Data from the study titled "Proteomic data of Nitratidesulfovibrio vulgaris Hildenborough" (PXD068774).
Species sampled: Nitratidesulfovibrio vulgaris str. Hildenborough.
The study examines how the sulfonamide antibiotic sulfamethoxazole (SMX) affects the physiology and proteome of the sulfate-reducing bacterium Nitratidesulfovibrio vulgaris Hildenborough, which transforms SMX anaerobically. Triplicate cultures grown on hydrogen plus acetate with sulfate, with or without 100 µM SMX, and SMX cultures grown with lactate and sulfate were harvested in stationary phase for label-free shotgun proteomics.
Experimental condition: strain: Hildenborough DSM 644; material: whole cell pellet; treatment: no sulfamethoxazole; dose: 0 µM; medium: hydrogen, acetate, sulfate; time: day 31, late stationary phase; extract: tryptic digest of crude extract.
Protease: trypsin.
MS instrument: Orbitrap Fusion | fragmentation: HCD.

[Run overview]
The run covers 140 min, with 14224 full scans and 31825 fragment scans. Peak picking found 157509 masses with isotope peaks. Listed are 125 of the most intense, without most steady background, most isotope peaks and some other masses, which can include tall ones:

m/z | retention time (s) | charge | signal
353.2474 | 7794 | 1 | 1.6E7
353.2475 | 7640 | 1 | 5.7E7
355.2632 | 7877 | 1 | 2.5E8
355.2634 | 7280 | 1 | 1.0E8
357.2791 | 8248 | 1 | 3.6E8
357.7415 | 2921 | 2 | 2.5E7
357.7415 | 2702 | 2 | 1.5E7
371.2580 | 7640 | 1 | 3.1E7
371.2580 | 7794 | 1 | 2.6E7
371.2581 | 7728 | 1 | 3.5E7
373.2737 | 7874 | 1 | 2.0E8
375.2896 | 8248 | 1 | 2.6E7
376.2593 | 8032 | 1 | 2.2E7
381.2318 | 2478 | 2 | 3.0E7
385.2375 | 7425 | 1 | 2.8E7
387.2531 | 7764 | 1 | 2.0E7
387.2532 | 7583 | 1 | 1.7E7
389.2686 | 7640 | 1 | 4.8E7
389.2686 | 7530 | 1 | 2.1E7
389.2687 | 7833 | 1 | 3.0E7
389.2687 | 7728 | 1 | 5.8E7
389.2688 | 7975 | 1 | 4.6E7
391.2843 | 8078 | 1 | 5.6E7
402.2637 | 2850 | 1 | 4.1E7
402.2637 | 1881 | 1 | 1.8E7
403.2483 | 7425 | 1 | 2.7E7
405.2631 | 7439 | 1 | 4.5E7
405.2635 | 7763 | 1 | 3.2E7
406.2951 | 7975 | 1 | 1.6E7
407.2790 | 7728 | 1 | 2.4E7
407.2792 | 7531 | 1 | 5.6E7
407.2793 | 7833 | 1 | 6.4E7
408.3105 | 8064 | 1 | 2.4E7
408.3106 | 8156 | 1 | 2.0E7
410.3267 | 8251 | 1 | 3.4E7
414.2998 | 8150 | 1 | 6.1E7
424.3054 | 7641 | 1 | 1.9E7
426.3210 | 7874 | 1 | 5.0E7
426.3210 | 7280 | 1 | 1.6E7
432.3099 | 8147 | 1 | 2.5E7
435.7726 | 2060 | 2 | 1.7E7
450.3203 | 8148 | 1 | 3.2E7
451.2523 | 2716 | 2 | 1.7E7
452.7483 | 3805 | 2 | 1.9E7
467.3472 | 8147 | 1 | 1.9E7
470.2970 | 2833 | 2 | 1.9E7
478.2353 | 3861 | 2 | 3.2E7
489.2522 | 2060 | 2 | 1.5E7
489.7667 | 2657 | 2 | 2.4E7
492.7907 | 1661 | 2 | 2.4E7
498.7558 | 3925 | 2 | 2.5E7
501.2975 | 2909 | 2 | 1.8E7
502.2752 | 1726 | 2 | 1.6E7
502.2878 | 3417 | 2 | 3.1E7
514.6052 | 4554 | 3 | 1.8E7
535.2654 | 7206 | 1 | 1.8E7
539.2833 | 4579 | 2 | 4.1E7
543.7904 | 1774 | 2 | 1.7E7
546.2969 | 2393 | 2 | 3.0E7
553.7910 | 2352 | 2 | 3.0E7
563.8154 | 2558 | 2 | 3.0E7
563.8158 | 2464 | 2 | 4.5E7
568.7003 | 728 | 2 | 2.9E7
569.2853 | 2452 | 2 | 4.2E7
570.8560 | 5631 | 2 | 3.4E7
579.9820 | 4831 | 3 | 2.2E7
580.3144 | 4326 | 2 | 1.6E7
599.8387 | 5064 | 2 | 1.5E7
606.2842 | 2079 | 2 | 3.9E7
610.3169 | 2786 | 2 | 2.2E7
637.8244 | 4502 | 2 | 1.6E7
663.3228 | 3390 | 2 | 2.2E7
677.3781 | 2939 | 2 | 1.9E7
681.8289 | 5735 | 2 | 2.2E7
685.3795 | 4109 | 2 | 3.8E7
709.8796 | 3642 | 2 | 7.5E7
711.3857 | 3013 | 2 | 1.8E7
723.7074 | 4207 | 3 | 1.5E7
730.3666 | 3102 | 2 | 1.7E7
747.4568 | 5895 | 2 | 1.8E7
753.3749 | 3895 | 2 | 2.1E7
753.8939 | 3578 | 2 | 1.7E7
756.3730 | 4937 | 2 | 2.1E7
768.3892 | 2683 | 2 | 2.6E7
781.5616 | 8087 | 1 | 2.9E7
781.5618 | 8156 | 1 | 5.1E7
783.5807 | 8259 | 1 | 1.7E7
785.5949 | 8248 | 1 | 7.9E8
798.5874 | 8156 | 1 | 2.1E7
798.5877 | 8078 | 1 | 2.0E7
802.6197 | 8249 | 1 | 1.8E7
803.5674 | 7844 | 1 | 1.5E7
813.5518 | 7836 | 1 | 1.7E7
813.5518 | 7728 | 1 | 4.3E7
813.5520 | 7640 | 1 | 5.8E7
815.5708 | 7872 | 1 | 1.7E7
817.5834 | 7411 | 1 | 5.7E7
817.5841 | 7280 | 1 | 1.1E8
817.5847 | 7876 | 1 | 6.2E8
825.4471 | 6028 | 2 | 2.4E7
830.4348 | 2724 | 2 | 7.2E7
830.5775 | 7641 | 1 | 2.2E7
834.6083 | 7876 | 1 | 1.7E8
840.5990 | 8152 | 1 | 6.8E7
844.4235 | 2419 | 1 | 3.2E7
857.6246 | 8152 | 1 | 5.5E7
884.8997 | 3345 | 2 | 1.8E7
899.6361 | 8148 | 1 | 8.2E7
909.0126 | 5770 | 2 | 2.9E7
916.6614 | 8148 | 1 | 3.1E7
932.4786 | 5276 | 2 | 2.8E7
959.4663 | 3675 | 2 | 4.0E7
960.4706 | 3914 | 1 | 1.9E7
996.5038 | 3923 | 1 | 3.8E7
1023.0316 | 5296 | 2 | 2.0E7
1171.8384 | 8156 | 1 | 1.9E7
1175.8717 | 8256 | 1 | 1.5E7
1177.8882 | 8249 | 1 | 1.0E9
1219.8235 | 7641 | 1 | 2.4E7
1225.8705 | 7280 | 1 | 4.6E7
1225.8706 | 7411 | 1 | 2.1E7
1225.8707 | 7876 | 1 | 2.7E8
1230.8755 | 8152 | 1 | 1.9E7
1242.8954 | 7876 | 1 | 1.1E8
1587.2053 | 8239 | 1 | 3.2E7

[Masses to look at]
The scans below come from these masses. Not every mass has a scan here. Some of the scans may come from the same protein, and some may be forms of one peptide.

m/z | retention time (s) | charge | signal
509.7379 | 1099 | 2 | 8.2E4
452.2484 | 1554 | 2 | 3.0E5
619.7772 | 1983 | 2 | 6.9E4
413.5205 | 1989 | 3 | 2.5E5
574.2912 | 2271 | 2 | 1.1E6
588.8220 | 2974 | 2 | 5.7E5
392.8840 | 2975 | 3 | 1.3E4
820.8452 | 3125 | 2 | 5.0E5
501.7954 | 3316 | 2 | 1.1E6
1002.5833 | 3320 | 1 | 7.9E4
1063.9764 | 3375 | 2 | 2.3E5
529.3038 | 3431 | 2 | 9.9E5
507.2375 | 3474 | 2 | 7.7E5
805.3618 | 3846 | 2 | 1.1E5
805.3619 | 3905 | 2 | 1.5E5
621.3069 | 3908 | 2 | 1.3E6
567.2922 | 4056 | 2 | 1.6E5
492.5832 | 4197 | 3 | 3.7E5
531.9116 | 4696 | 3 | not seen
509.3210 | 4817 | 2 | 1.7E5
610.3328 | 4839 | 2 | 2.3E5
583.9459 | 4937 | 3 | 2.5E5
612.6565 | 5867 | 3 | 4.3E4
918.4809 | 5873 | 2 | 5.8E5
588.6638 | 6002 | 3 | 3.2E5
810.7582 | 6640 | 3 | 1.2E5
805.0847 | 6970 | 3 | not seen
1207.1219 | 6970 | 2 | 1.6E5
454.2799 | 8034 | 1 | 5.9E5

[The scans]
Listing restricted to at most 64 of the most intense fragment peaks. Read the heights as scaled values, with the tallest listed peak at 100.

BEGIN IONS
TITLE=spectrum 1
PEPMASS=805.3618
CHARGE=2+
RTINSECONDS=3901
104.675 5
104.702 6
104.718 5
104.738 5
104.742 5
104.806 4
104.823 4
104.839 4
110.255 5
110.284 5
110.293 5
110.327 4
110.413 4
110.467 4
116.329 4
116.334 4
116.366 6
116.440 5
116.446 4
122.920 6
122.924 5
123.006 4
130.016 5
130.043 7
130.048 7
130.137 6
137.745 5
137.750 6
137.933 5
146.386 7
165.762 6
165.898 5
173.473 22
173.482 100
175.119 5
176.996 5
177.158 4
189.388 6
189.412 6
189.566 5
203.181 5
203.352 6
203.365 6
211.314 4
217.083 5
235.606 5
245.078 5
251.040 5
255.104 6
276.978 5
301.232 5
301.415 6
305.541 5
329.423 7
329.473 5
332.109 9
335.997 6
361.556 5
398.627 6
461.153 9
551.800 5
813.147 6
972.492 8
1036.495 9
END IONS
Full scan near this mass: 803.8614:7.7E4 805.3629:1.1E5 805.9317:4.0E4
Top hit: SEDEIATM[+15.9949]WQLDR
Confidence: 0.90
From: Glycerol kinase (glpK, Q726H4)
Peak annotations:
332.109 b3+
1036.495 y8+
461.153 b4+
972.492 y8-CH4SO+
217.083 b2+
175.119 y1+

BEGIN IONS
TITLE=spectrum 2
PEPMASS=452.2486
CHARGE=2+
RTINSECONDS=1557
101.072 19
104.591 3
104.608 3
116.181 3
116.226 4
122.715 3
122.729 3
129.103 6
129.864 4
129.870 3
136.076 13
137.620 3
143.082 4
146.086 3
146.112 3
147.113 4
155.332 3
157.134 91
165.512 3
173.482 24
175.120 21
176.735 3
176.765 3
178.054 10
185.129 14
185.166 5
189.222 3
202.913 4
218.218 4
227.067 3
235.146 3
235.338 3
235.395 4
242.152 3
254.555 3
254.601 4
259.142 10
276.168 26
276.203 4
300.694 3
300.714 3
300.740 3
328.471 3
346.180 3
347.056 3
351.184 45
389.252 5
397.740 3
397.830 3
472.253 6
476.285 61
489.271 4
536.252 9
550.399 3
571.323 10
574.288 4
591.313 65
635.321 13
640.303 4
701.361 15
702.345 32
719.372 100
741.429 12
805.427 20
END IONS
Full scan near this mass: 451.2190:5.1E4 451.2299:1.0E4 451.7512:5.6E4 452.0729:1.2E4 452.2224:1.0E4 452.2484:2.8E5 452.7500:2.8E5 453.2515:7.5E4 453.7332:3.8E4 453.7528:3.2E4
Top hit: ALQDSLTR
Confidence: 0.99
From: AhpF family protein/thioredoxin reductase (DVU_0283, Q72FD1)
Peak annotations:
719.372 y6+
157.134 a2+
591.313 y5+
476.285 y4+
351.184 y6-H2O++
702.345 y6-NH3+
276.168 y2+
175.120 y1+
101.072 imm Q
701.361 y6-H2O+
185.129 b2+
259.142 y2-NH3+
389.252 y3+
574.288 y5-NH3+
242.152 internal LQ

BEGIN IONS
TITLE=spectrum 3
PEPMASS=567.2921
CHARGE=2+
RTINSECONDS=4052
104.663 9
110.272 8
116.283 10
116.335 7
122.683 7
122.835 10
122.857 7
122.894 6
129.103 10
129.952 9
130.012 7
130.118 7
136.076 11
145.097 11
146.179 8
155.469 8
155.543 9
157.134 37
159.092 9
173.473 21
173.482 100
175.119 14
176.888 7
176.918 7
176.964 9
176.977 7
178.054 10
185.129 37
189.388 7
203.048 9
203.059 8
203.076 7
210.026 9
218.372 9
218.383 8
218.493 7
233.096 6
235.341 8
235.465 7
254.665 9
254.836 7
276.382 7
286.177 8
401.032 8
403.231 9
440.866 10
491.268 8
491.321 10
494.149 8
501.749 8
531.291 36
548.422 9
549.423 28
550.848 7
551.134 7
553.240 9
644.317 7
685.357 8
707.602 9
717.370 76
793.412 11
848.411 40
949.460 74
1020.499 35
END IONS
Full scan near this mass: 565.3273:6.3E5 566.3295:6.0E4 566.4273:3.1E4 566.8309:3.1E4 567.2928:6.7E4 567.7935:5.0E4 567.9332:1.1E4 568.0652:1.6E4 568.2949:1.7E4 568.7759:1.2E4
Top hit: IATMWQLDR
Confidence: 0.99
From: Glycerol kinase (glpK, Q726H4)
Peak annotations:
717.370 y5+
949.460 y7+
848.411 y6+
185.129 b2+
157.134 a2+
531.291 y4+
1020.499 y8+
175.119 y1+
159.092 imm W
403.231 y3+
286.177 b3+
501.749 y8-H2O++
233.096 internal TM

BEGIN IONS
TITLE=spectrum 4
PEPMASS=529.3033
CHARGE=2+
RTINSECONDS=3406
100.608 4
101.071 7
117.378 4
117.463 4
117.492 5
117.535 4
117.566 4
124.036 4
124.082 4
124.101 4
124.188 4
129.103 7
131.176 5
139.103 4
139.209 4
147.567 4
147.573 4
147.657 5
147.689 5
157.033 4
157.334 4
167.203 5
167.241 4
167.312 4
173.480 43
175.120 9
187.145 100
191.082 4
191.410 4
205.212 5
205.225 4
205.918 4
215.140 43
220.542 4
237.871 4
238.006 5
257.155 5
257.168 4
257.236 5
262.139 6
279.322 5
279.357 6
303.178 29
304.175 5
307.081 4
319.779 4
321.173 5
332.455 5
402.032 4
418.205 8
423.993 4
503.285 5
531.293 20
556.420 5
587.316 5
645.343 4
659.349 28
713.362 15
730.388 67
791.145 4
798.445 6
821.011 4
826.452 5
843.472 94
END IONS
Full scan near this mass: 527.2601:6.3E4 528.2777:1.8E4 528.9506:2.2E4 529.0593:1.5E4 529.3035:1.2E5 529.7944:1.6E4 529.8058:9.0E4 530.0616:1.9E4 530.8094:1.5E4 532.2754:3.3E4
Top hit: TILAQLDGAR
Confidence: 0.99
From: AhpF family protein/thioredoxin reductase (DVU_0283, Q72FD1)
Peak annotations:
187.145 a2+
843.472 y8+
730.388 y7+
215.140 b2+
303.178 y3+
659.349 y6+
531.293 y5+
713.362 y7-NH3+
175.120 y1+
418.205 y4+
101.071 imm Q
826.452 y8-NH3+
321.173 y6-H2O++

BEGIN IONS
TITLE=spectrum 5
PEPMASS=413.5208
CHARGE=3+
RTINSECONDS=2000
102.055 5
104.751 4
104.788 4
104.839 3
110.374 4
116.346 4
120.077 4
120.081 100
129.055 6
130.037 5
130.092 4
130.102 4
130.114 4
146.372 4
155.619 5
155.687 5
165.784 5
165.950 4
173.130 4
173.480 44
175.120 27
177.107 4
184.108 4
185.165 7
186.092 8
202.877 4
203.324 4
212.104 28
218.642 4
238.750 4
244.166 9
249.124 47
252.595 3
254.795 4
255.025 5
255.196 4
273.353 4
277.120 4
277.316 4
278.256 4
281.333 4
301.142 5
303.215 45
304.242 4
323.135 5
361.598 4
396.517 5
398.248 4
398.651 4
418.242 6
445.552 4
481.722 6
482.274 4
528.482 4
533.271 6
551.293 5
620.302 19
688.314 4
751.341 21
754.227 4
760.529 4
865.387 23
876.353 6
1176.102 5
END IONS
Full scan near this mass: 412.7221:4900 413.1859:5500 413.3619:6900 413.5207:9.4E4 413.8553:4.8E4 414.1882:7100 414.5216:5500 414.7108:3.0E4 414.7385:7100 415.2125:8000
Top hit: FEPNMSDDKR
Confidence: 0.99
From: Glycerol kinase (glpK, Q726H4)
Peak annotations:
120.081 imm F
249.124 a2+
303.215 y2+
212.104 internal PN
175.120 y1+
865.387 y7+
751.341 y6+
620.302 y5+
481.722 y8++
533.271 y4+
418.242 y3+
102.055 imm E
277.120 b2+
184.108 internal PN-CO

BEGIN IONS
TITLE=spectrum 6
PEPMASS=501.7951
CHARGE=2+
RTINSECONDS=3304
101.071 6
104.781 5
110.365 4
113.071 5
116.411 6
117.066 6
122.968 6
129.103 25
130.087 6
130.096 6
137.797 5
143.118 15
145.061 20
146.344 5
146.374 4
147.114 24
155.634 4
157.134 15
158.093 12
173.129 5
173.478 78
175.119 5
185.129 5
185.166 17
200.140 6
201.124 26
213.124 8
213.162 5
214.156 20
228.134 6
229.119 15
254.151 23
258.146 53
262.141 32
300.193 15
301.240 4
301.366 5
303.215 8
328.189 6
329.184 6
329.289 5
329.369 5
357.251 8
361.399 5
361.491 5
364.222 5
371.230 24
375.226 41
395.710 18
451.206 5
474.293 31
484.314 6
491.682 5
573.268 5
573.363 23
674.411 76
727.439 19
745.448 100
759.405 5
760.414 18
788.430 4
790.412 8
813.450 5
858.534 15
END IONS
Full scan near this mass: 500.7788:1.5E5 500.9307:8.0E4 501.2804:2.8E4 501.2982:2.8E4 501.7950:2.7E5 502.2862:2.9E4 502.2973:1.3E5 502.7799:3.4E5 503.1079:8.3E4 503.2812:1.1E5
Top hit: SGLATVVLDK
Confidence: 0.99
From: AhpF family protein/thioredoxin reductase (DVU_0283, Q72FD1)
Peak annotations:
745.448 y7+
674.411 y6+
258.146 b3+
375.226 y3+
262.141 y2+
474.293 y4+
201.124 internal TV
129.103 y1-H2O+
371.230 internal ATVV
147.114 y1+
573.363 y5+
145.061 b2+
727.439 y7-H2O+
185.166 internal VL-CO
157.134 internal LA-CO
229.119 internal LD
300.193 internal TVV
858.534 y8+
117.066 a2+
130.087 y1-NH3+
329.184 b4+
328.189 internal VLD
213.162 internal VL
185.129 internal LA
173.129 internal TV-CO
364.222 y7-H2O++

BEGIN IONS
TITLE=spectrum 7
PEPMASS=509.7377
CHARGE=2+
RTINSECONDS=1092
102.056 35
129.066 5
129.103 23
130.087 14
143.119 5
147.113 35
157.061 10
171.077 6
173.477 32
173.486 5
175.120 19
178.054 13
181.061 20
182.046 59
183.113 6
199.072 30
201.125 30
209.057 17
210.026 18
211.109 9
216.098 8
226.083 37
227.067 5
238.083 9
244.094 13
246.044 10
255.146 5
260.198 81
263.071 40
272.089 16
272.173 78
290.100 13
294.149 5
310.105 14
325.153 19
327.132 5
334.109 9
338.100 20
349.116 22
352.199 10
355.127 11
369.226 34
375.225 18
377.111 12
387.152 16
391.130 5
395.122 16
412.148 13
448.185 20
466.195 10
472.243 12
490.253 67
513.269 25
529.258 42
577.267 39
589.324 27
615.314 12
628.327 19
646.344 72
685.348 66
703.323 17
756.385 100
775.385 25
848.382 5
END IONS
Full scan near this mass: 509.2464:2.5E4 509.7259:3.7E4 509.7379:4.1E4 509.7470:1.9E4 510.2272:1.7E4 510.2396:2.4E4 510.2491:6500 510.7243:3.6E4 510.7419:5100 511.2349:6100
Top hit: ENEGVDDIK
Confidence: 0.99
From: AhpF family protein/thioredoxin reductase (DVU_0283, Q72FD1)
Peak annotations:
260.198 y2+
646.344 y6+
490.253 y4+
226.083 b2-H2O+
147.113 y1+
102.056 a1+
589.324 y5+
775.385 y7+
129.103 y1-H2O+
628.327 y6-H2O+
375.225 y3+
387.152 internal GVDD
130.087 y1-NH3+
412.148 b4-H2O+
244.094 b2+
472.243 y4-H2O+
355.127 b3-H2O+
216.098 a2+
227.067 b2-NH3+

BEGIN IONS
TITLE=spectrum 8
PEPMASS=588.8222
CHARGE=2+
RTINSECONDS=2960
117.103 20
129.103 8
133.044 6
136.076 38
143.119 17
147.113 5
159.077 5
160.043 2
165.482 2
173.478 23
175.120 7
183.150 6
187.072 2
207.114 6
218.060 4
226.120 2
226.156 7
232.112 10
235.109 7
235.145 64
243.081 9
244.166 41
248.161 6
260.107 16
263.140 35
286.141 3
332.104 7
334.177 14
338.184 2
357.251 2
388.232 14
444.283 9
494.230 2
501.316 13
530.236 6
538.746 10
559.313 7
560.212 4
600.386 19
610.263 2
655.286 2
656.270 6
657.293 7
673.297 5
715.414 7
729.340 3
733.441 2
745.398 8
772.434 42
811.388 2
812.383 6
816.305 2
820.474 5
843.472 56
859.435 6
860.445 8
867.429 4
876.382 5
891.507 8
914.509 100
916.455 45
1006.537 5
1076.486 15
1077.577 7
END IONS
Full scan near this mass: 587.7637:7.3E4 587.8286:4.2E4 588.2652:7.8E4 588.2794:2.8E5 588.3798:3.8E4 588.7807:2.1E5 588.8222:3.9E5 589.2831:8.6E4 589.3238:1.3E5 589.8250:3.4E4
Top hit: VYAAGDVIGGVR
Confidence: 0.99
From: AhpF family protein/thioredoxin reductase (DVU_0283, Q72FD1)
Peak annotations:
914.509 y10+
235.145 a2+
843.472 y9+
772.434 y8+
136.076 imm Y
263.140 b2+
600.386 y6+
334.177 b3+
388.232 y4+
501.316 y5+
715.414 y7+
1077.577 y11+
235.109 internal YA
175.120 y1+
207.114 internal YA-CO
Looks chimeric with: VC[+57.0215]GNWDSLPK, charge 2, m/z 588.28; its peaks: y1+ 147.113, y2+ 244.166, b2+ 260.107, y3+ 357.251, y4+ 444.283, y5+ 559.313, y7+ 859.435, y8+ 916.455, y9+ 1076.486

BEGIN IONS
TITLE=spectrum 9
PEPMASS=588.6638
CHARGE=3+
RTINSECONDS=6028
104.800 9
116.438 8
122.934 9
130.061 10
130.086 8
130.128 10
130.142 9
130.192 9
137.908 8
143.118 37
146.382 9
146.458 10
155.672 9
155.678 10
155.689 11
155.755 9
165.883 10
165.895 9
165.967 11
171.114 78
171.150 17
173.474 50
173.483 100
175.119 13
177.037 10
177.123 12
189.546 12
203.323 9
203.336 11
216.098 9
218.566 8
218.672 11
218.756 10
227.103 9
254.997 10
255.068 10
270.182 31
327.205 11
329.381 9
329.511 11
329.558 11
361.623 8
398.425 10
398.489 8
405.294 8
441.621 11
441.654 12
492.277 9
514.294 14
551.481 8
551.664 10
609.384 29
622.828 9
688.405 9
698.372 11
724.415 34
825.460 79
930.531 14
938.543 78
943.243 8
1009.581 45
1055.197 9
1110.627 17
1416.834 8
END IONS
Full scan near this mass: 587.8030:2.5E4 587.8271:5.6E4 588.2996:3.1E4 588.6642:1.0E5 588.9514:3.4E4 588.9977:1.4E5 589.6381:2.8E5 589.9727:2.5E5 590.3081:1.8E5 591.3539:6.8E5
Top hit: VAVVGGGNTALTDALHLR
Confidence: 0.99
From: AhpF family protein/thioredoxin reductase (DVU_0283, Q72FD1)
Peak annotations:
825.460 y7+
171.114 b2+
938.543 y8+
1009.581 y9+
143.118 a2+
724.415 y6+
270.182 b3+
609.384 y5+
1110.627 y10+
175.119 y1+
327.205 internal AVVG
698.372 y14++
216.098 internal NT

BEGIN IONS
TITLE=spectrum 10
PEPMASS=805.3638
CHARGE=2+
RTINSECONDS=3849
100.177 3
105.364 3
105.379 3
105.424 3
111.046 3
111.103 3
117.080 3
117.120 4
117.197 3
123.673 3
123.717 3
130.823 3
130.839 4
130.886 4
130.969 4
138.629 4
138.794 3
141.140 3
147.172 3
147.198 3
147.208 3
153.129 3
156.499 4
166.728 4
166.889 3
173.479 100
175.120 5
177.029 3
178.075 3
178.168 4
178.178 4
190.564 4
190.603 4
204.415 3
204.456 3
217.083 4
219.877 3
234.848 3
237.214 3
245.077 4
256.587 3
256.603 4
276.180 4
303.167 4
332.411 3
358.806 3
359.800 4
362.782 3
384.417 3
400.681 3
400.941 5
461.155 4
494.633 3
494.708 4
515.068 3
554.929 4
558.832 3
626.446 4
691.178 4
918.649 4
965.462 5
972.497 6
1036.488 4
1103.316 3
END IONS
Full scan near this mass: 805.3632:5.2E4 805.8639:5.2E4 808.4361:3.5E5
The same precursor as scan 1. Shared peaks include scan 1's b2+, b4+, y1+ and y8+.
Top hit: SEDEIATM[+15.9949]WQLDR
Confidence: 0.90
From: Glycerol kinase (glpK, Q726H4)
Peak annotations:
972.497 y8-CH4SO+
175.120 y1+
965.462 y7+
217.083 b2+
461.155 b4+
1036.488 y8+

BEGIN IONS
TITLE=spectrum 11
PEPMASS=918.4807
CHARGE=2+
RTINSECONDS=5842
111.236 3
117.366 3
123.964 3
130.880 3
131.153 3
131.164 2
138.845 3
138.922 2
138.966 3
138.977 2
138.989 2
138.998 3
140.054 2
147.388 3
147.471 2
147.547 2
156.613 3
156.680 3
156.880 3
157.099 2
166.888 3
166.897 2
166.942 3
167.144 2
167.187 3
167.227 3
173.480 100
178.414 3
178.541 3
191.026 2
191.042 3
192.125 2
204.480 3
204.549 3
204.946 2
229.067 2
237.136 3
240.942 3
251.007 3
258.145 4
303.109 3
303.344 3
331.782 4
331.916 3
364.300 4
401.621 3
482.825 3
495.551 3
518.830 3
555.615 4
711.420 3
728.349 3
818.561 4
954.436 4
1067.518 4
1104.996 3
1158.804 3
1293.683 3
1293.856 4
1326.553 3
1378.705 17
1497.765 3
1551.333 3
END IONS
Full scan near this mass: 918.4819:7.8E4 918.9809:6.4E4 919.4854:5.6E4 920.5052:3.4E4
Top hit: GVTLSPTLLFNPEEYR
Confidence: 0.90
From: AhpF family protein/thioredoxin reductase (DVU_0283, Q72FD1)
Peak annotations:
1378.705 y11+
1067.518 y8+
954.436 y7+
258.145 b3+
157.099 b2+

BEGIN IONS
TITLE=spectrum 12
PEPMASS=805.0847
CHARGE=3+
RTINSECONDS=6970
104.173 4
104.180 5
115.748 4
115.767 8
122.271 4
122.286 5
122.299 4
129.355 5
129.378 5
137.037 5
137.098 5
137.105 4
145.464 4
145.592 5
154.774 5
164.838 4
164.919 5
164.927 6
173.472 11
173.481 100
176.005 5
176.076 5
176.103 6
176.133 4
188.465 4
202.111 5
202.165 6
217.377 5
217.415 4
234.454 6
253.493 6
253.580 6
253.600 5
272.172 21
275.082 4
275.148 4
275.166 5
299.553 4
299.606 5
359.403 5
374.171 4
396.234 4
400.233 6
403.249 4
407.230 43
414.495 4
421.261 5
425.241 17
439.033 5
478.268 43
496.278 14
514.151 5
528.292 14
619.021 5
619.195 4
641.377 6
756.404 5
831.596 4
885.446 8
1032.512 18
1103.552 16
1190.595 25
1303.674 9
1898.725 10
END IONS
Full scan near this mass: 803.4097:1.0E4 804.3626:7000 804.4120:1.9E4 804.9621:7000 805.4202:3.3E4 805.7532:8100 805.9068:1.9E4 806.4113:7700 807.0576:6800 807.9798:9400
Top hit: [-17.0265]-QIVTAVGSGATAALSAFEDLQQPR
Confidence: 0.99
From: AhpF family protein/thioredoxin reductase (DVU_0283, Q72FD1)
Peak annotations:
478.268 b5-H2O+
407.230 b4-H2O+
1190.595 y10+
272.172 y2+
1032.512 y8+
425.241 b4+
1103.552 y9+
528.292 y4+
496.278 b5+
1303.674 y11+
885.446 y7+
641.377 y5+
400.233 y3+
756.404 y6+

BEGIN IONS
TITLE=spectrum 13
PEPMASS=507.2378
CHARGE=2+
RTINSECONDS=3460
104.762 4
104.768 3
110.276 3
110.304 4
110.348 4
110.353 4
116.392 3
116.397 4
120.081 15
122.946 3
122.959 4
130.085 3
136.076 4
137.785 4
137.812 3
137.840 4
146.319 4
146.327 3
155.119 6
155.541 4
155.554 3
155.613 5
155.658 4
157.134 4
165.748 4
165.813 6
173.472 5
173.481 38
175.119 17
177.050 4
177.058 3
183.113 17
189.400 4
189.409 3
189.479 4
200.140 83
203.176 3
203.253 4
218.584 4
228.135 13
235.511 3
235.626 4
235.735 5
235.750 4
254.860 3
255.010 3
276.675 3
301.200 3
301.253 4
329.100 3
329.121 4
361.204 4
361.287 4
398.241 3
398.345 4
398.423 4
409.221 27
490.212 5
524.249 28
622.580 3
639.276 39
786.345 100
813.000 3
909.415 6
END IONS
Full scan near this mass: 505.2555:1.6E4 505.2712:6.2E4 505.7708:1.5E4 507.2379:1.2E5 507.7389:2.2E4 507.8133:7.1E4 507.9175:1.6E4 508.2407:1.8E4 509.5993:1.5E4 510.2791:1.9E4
Top hit: NLFDDYAR
Confidence: 0.99
From: AhpF family protein/thioredoxin reductase (DVU_0283, Q72FD1)
Peak annotations:
786.345 y6+
200.140 a2+
639.276 y5+
524.249 y4+
409.221 y3+
175.119 y1+
120.081 imm F
228.135 b2+
136.076 imm Y

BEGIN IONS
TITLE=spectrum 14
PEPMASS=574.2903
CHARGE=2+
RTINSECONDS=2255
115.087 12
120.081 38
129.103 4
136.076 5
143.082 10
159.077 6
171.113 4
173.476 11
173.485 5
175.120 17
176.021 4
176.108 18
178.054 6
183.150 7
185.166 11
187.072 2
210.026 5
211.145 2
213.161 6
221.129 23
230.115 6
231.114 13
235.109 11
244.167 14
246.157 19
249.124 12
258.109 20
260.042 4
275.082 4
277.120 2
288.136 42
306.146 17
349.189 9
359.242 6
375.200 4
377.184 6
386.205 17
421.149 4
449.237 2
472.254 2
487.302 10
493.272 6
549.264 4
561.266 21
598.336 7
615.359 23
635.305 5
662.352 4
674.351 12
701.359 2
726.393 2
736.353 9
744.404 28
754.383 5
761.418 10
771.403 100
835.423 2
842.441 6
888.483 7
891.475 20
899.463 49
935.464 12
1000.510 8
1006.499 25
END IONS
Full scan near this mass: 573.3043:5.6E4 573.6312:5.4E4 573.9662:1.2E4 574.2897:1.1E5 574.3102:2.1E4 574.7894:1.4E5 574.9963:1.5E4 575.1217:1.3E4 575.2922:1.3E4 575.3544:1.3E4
Top hit: FTGAPLGEEAR
Confidence: 0.99
From: AhpF family protein/thioredoxin reductase (DVU_0283, Q72FD1)
Peak annotations:
771.403 y7+
899.463 y9+
288.136 b3-H2O+
120.081 imm F
221.129 a2+
561.266 y5+
246.157 y2+
306.146 b3+
175.120 y1+
386.205 y7++
231.114 b2-H2O+
249.124 b2+
674.351 y6+
349.189 a4+
1000.510 y10+
183.150 internal PL-CO
377.184 b4+
230.115 internal TGA
842.441 y8+
159.077 internal TG
754.383 y7-NH3+
375.200 y3+
171.113 internal LG
187.072 internal GE
211.145 internal PL

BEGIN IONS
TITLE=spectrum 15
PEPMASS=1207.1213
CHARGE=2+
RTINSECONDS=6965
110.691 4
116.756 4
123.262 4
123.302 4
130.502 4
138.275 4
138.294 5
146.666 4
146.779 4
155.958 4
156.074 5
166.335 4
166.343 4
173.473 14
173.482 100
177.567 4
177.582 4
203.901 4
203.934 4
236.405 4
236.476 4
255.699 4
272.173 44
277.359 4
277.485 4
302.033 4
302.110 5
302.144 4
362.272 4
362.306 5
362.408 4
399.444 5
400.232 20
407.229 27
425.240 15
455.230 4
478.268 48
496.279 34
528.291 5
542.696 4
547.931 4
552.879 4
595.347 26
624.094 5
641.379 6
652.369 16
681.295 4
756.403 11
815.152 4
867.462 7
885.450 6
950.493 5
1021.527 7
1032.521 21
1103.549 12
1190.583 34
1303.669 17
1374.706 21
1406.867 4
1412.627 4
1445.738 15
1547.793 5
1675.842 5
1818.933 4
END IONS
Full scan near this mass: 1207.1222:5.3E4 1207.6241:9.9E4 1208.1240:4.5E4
Same neutral mass as scan 12, in a different charge state and at about the same time. Recurring here: scan 12's y4+, y5+, y6+, y7+, y8+, y9+, y10+ and y11+.
Top hit: [-17.0265]-QIVTAVGSGATAALSAFEDLQQPR
Confidence: 0.99
From: AhpF family protein/thioredoxin reductase (DVU_0283, Q72FD1)
Peak annotations:
478.268 b5-H2O+
272.173 y2+
1190.583 y10+
496.279 b5+
407.229 b4-H2O+
595.347 b6+
1032.521 y8+
1374.706 y12+
400.232 y3+
1303.669 y11+
652.369 b7+
425.240 b4+
1445.738 y13+
1103.549 y9+
756.403 y6+
867.462 b10+
1021.527 b12-H2O+
885.450 y7+
641.379 y5+
528.291 y4+
950.493 b11-H2O+

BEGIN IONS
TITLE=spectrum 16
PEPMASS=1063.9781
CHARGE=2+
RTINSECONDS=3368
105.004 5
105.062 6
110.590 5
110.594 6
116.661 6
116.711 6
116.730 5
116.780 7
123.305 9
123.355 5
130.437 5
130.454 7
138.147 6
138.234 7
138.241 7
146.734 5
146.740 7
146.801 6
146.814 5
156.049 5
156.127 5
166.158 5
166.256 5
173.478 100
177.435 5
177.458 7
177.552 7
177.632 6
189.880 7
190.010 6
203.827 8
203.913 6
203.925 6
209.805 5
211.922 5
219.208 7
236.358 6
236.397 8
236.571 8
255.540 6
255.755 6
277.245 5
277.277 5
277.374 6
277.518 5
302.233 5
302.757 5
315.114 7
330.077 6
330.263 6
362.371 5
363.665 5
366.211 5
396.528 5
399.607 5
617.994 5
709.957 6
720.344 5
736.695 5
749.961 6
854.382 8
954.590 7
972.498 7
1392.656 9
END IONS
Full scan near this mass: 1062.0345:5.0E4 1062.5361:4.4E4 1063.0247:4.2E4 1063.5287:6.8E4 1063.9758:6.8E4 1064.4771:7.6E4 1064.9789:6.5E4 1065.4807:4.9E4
Top hit: VFSSPGC[+57.0215]PYC[+57.0215]PAQC[+57.0215]ANAIK
Confidence: 0.60
From: AhpF family protein/thioredoxin reductase (DVU_0283, Q72FD1), if the peptide is right
Peak annotations:
1392.656 y12+
972.498 y9+

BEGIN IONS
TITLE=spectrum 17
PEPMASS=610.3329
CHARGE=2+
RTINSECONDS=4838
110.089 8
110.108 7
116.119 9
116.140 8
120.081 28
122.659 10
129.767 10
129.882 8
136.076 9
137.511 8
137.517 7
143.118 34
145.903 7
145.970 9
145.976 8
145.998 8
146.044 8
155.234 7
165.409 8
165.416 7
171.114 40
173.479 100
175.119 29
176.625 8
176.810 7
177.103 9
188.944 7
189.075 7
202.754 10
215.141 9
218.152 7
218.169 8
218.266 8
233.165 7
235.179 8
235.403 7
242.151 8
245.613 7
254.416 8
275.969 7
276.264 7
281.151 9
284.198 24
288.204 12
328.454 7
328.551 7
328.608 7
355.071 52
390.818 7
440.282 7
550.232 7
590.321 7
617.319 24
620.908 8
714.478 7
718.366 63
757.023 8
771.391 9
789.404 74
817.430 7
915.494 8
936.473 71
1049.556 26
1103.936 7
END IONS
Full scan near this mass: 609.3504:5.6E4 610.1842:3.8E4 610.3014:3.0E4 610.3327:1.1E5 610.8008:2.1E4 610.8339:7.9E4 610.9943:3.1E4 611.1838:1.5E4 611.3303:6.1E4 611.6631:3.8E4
Top hit: AVLFATGAQWR
Confidence: 0.99
From: AhpF family protein/thioredoxin reductase (DVU_0283, Q72FD1)
Peak annotations:
789.404 y7+
936.473 y8+
718.366 y6+
171.114 b2+
143.118 a2+
175.119 y1+
120.081 imm F
1049.556 y9+
284.198 b3+
617.319 y5+
771.391 y7-H2O+

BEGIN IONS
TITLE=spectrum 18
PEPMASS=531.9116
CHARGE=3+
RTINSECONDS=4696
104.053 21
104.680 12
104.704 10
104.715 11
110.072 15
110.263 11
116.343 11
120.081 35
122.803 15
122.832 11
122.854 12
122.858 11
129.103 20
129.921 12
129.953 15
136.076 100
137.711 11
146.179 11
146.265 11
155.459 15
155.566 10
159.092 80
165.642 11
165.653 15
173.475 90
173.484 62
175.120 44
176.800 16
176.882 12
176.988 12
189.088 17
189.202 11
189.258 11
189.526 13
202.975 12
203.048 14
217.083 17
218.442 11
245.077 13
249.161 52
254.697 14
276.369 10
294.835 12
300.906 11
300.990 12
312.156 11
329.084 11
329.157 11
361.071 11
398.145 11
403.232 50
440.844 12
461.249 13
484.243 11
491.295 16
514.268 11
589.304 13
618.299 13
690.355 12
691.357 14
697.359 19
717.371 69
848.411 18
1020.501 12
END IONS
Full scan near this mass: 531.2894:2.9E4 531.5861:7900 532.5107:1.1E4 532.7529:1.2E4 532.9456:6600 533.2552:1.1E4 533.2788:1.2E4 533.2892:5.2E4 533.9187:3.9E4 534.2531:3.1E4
Relative to scan 1, this peptide measures about 16.00 Da lighter. Recurring here: that scan's b2+ and y1+. Moved by the same mass: that scan's y8+ to 1020.501.
Top hit: SEDEIATMWQLDR
Confidence: 0.99
From: Glycerol kinase (glpK, Q726H4)
Peak annotations:
159.092 imm W
717.371 y5+
403.232 y3+
175.120 y1+
104.053 imm M
848.411 y6+
217.083 b2+
189.088 a2+
1020.501 y8+
514.268 y4-NH3+

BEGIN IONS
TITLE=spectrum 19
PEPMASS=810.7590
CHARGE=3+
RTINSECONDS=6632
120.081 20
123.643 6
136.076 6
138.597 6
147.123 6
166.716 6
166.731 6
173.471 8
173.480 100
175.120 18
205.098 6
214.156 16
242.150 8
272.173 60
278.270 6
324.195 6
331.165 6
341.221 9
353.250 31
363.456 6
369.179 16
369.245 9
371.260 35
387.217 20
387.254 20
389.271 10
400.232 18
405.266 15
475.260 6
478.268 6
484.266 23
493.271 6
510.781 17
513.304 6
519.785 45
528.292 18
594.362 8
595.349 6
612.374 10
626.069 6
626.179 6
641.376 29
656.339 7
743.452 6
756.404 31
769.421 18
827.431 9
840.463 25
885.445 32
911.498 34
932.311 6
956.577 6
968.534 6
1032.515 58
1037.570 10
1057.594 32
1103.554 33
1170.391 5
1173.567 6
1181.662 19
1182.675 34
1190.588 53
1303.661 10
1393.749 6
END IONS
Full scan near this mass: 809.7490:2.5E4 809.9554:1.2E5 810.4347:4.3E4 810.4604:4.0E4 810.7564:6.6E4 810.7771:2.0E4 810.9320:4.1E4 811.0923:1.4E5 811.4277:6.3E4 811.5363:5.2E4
Compared with scan 12, the neutral mass is about 17.02 Da heavier. Shared peaks include that scan's y4+, y5+, y6+, y7+, y8+, y9+, y10+ and y11+. Moved by the same mass: that scan's b5+ to 513.304.
Top hit: QIVTAVGSGATAALSAFEDLQQPR
Confidence: 0.99
From: AhpF family protein/thioredoxin reductase (DVU_0283, Q72FD1)
Peak annotations:
272.173 y2+
1032.515 y8+
1190.588 y10+
1103.554 y9+
885.445 y7+
756.404 y6+
641.376 y5+
120.081 imm F
400.232 y3+
175.120 y1+
528.292 y4+
214.156 a2+
612.374 b6+
1303.661 y11+
341.221 b3+
242.150 b2+
594.362 b6-H2O+
595.349 b6-NH3+
1173.567 y10-NH3+
324.195 b3-NH3+
513.304 b5+

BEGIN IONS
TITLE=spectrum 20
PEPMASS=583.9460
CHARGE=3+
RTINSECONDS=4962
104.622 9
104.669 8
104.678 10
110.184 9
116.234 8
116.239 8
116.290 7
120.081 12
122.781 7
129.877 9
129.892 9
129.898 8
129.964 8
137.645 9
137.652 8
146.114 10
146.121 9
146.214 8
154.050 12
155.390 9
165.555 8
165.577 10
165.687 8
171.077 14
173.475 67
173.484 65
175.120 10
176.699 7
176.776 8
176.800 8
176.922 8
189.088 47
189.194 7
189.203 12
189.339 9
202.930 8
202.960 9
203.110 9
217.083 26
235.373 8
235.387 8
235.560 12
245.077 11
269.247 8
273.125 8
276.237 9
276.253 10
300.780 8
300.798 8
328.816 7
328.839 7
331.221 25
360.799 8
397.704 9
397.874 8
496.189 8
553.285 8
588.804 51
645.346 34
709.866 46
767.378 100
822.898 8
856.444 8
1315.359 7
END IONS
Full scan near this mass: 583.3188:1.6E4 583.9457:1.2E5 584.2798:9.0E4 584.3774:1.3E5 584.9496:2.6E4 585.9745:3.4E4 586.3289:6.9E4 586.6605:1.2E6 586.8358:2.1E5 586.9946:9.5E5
Top hit: SEDEIATMWQLDRR
Confidence: 0.99
From: Glycerol kinase (glpK, Q726H4)
Peak annotations:
767.378 y12++
588.804 y9++
189.088 a2+
709.866 y11++
645.346 y10++
217.083 b2+
331.221 y2+
175.120 y1+
822.898 y13-H2O++
856.444 y6-NH3+
553.285 y8++

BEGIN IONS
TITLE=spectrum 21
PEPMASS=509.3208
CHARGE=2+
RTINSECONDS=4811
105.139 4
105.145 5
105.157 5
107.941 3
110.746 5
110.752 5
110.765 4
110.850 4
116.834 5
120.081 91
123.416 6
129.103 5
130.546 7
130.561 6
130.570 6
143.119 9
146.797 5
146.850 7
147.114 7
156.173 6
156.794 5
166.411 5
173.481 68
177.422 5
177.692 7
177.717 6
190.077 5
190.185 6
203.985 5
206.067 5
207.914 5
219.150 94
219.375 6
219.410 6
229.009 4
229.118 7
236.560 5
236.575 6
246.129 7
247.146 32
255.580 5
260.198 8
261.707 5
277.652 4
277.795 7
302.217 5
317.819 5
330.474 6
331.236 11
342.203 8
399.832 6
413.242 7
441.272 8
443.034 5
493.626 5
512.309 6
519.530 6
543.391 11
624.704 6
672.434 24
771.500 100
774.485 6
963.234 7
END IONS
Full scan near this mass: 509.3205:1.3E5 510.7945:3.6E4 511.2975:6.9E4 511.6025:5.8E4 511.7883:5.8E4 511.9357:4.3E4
Top hit: FVVELVALK
Confidence: 0.99
From: AhpF family protein/thioredoxin reductase (DVU_0283, Q72FD1)
Peak annotations:
771.500 y7+
219.150 a2+
120.081 imm F
247.146 b2+
672.434 y6+
331.236 y3+
543.391 y5+
441.272 internal VVEL
260.198 y2+
342.203 internal VEL
147.114 y1+
229.118 internal VE
413.242 internal ELVA
129.103 y1-H2O+

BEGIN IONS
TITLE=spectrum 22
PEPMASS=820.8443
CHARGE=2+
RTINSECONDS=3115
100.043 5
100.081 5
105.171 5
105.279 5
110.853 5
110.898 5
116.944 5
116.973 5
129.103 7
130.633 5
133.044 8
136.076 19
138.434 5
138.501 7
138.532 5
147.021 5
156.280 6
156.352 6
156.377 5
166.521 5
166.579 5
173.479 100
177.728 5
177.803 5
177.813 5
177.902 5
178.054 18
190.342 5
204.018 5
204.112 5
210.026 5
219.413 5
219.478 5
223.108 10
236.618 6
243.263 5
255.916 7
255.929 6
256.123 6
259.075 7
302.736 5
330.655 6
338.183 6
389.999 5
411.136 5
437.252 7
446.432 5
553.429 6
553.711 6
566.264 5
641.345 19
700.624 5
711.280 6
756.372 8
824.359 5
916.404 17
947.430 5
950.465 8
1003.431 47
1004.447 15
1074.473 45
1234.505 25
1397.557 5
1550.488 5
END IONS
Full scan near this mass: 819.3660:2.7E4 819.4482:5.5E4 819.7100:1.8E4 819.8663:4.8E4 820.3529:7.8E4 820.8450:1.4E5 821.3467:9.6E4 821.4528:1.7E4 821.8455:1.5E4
Top hit: GVSYC[+57.0215]ASC[+57.0215]DGFVYR
Confidence: 0.99
From: AhpF family protein/thioredoxin reductase (DVU_0283, Q72FD1)
Peak annotations:
1003.431 y8+
1074.473 y9+
1234.505 y10+
641.345 y5+
136.076 imm Y
916.404 y7+
756.372 y6+
133.044 imm C(cam)
129.103 a2+
437.252 y3+
338.183 y2+
1397.557 y11+
411.136 internal SYC[+57.0215]

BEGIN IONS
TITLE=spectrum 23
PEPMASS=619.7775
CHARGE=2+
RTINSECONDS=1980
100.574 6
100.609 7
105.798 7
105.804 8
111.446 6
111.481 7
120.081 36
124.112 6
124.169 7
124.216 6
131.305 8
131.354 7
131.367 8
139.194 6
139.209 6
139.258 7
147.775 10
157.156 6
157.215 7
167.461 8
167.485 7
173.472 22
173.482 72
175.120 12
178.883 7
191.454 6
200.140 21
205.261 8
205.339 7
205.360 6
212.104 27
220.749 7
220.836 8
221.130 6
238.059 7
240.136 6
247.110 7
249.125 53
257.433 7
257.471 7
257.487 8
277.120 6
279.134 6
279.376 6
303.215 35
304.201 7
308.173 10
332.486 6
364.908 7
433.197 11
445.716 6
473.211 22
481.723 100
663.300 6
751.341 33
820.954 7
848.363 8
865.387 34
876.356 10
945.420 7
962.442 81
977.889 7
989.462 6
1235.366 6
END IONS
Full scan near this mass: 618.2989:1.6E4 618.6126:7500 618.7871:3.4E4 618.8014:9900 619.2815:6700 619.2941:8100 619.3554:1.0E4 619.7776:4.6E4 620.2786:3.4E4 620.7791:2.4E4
The same neutral mass as scan 5, at another charge and at about the same time. The peaks in common include that scan's b2+, y1+, y2+, y6+, y7+ and y8++.
Top hit: FEPNMSDDKR
Confidence: 0.99
From: Glycerol kinase (glpK, Q726H4)
Peak annotations:
481.723 y8++
962.442 y8+
249.125 a2+
120.081 imm F
303.215 y2+
865.387 y7+
751.341 y6+
212.104 internal PN
473.211 y8-NH3++
175.120 y1+
433.197 y7++
848.363 y7-NH3+
945.420 y8-NH3+
277.120 b2+

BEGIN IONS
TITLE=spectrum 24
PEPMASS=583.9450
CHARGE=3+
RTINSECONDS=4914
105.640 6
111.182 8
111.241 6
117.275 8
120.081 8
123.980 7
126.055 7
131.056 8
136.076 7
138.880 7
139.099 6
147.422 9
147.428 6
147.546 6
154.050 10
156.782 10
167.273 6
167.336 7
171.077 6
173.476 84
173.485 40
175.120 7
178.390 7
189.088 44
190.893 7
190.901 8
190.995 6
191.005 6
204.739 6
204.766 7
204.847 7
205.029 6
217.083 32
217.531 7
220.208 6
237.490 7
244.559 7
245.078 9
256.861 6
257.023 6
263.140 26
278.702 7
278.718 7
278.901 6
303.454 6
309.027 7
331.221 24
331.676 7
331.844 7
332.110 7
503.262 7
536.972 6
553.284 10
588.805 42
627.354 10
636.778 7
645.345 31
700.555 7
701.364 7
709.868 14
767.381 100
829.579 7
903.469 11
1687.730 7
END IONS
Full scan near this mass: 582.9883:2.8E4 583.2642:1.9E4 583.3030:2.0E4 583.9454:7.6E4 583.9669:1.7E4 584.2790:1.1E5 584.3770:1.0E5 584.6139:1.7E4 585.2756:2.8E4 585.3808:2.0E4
Same precursor as scan 20. Shared peaks include that scan's b2+, y1+, y2+, y8++, y9++, y10++, y11++ and y12++.
Top hit: SEDEIATMWQLDRR
Confidence: 0.99
From: Glycerol kinase (glpK, Q726H4)
Peak annotations:
767.381 y12++
189.088 a2+
588.805 y9++
217.083 b2+
645.345 y10++
331.221 y2+
709.868 y11++
553.284 y8++
175.120 y1+
332.110 b3+

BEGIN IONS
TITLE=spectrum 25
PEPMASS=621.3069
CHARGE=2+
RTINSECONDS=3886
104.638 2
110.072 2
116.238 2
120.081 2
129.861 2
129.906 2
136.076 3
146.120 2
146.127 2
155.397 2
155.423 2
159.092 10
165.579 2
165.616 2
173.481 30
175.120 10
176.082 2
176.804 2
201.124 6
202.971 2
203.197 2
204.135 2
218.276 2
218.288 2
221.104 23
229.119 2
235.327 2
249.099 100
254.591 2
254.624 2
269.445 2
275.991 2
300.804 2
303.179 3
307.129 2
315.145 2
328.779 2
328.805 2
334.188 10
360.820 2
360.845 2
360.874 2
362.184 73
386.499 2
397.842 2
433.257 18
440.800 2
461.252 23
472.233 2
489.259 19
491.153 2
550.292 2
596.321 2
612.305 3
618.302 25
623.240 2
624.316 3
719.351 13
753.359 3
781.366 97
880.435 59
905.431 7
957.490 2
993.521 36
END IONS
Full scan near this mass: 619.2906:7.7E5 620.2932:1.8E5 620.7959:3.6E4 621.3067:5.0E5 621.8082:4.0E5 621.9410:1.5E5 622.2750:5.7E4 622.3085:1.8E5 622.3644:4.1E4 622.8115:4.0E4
Top hit: [-17.0265]-QHLVYEWQR
Confidence: 0.99
From: Glycerol kinase (glpK, Q726H4)
Peak annotations:
249.099 b2+
781.366 y5+
362.184 b3+
880.435 y6+
993.521 y7+
618.302 y4+
221.104 a2+
461.252 b4+
489.259 y3+
433.257 a4+
334.188 a3+
175.120 y1+
159.092 imm W
612.305 p-H2O++
136.076 imm Y
303.179 y2+
753.359 b6+
624.316 b5+
596.321 a5+
315.145 internal WQ
472.233 y3-NH3+
110.072 imm H

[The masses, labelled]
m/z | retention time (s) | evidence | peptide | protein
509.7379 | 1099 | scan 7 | ENEGVDDIK | AhpF family protein/thioredoxin reductase (Q72FD1)
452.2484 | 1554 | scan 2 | ALQDSLTR | AhpF family protein/thioredoxin reductase (Q72FD1)
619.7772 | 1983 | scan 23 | FEPNMSDDKR | glpK
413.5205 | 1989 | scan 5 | FEPNMSDDKR | glpK
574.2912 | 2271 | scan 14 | FTGAPLGEEAR | AhpF family protein/thioredoxin reductase (Q72FD1)
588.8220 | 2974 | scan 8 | VYAAGDVIGGVR | AhpF family protein/thioredoxin reductase (Q72FD1)
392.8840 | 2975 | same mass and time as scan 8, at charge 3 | VYAAGDVIGGVR | AhpF family protein/thioredoxin reductase (Q72FD1)
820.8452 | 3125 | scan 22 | GVSYC[+57.0215]ASC[+57.0215]DGFVYR | AhpF family protein/thioredoxin reductase (Q72FD1)
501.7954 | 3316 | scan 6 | SGLATVVLDK | AhpF family protein/thioredoxin reductase (Q72FD1)
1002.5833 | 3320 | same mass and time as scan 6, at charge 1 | SGLATVVLDK | AhpF family protein/thioredoxin reductase (Q72FD1)
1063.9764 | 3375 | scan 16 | VFSSPGC[+57.0215]PYC[+57.0215]PAQC[+57.0215]ANAIK (uncertain) | AhpF family protein/thioredoxin reductase (Q72FD1), if the peptide is right
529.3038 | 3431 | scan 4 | TILAQLDGAR | AhpF family protein/thioredoxin reductase (Q72FD1)
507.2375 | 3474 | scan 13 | NLFDDYAR | AhpF family protein/thioredoxin reductase (Q72FD1)
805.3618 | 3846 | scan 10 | SEDEIATM[+15.9949]WQLDR | glpK
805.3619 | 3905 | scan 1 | SEDEIATM[+15.9949]WQLDR | glpK
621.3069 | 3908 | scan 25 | [-17.0265]-QHLVYEWQR | glpK
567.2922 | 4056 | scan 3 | IATMWQLDR | glpK
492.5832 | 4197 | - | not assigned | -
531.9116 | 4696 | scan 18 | SEDEIATMWQLDR | glpK
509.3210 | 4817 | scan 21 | FVVELVALK | AhpF family protein/thioredoxin reductase (Q72FD1)
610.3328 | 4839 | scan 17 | AVLFATGAQWR | AhpF family protein/thioredoxin reductase (Q72FD1)
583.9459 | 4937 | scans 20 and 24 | SEDEIATMWQLDRR | glpK
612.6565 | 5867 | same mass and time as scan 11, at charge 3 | GVTLSPTLLFNPEEYR | AhpF family protein/thioredoxin reductase (Q72FD1)
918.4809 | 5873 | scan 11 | GVTLSPTLLFNPEEYR | AhpF family protein/thioredoxin reductase (Q72FD1)
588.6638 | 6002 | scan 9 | VAVVGGGNTALTDALHLR | AhpF family protein/thioredoxin reductase (Q72FD1)
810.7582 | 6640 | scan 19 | QIVTAVGSGATAALSAFEDLQQPR | AhpF family protein/thioredoxin reductase (Q72FD1)
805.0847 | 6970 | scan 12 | [-17.0265]-QIVTAVGSGATAALSAFEDLQQPR | AhpF family protein/thioredoxin reductase (Q72FD1)
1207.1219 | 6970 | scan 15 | [-17.0265]-QIVTAVGSGATAALSAFEDLQQPR | AhpF family protein/thioredoxin reductase (Q72FD1)
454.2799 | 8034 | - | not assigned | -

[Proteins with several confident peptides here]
- Scans 1, 3, 5, 10, 18, 20, 23, 24 and 25: 5 peptides of Glycerol kinase (glpK, Q726H4). These scans cover residues 454-486 of its 497 residues.
- Scans 2, 4, 6, 7, 8, 9, 11, 12, 13, 14, 15, 17, 19, 21 and 22: 13 peptides of AhpF family protein/thioredoxin reductase (DVU_0283, Q72FD1). These scans cover residues 144-151, 180-195, 198-208, 230-239, 312-320, 376-385, 428-436, 454-464, 478-491, 495-512, 532-539 and 619-654 of its 661 residues. Scan 16 may belong here too.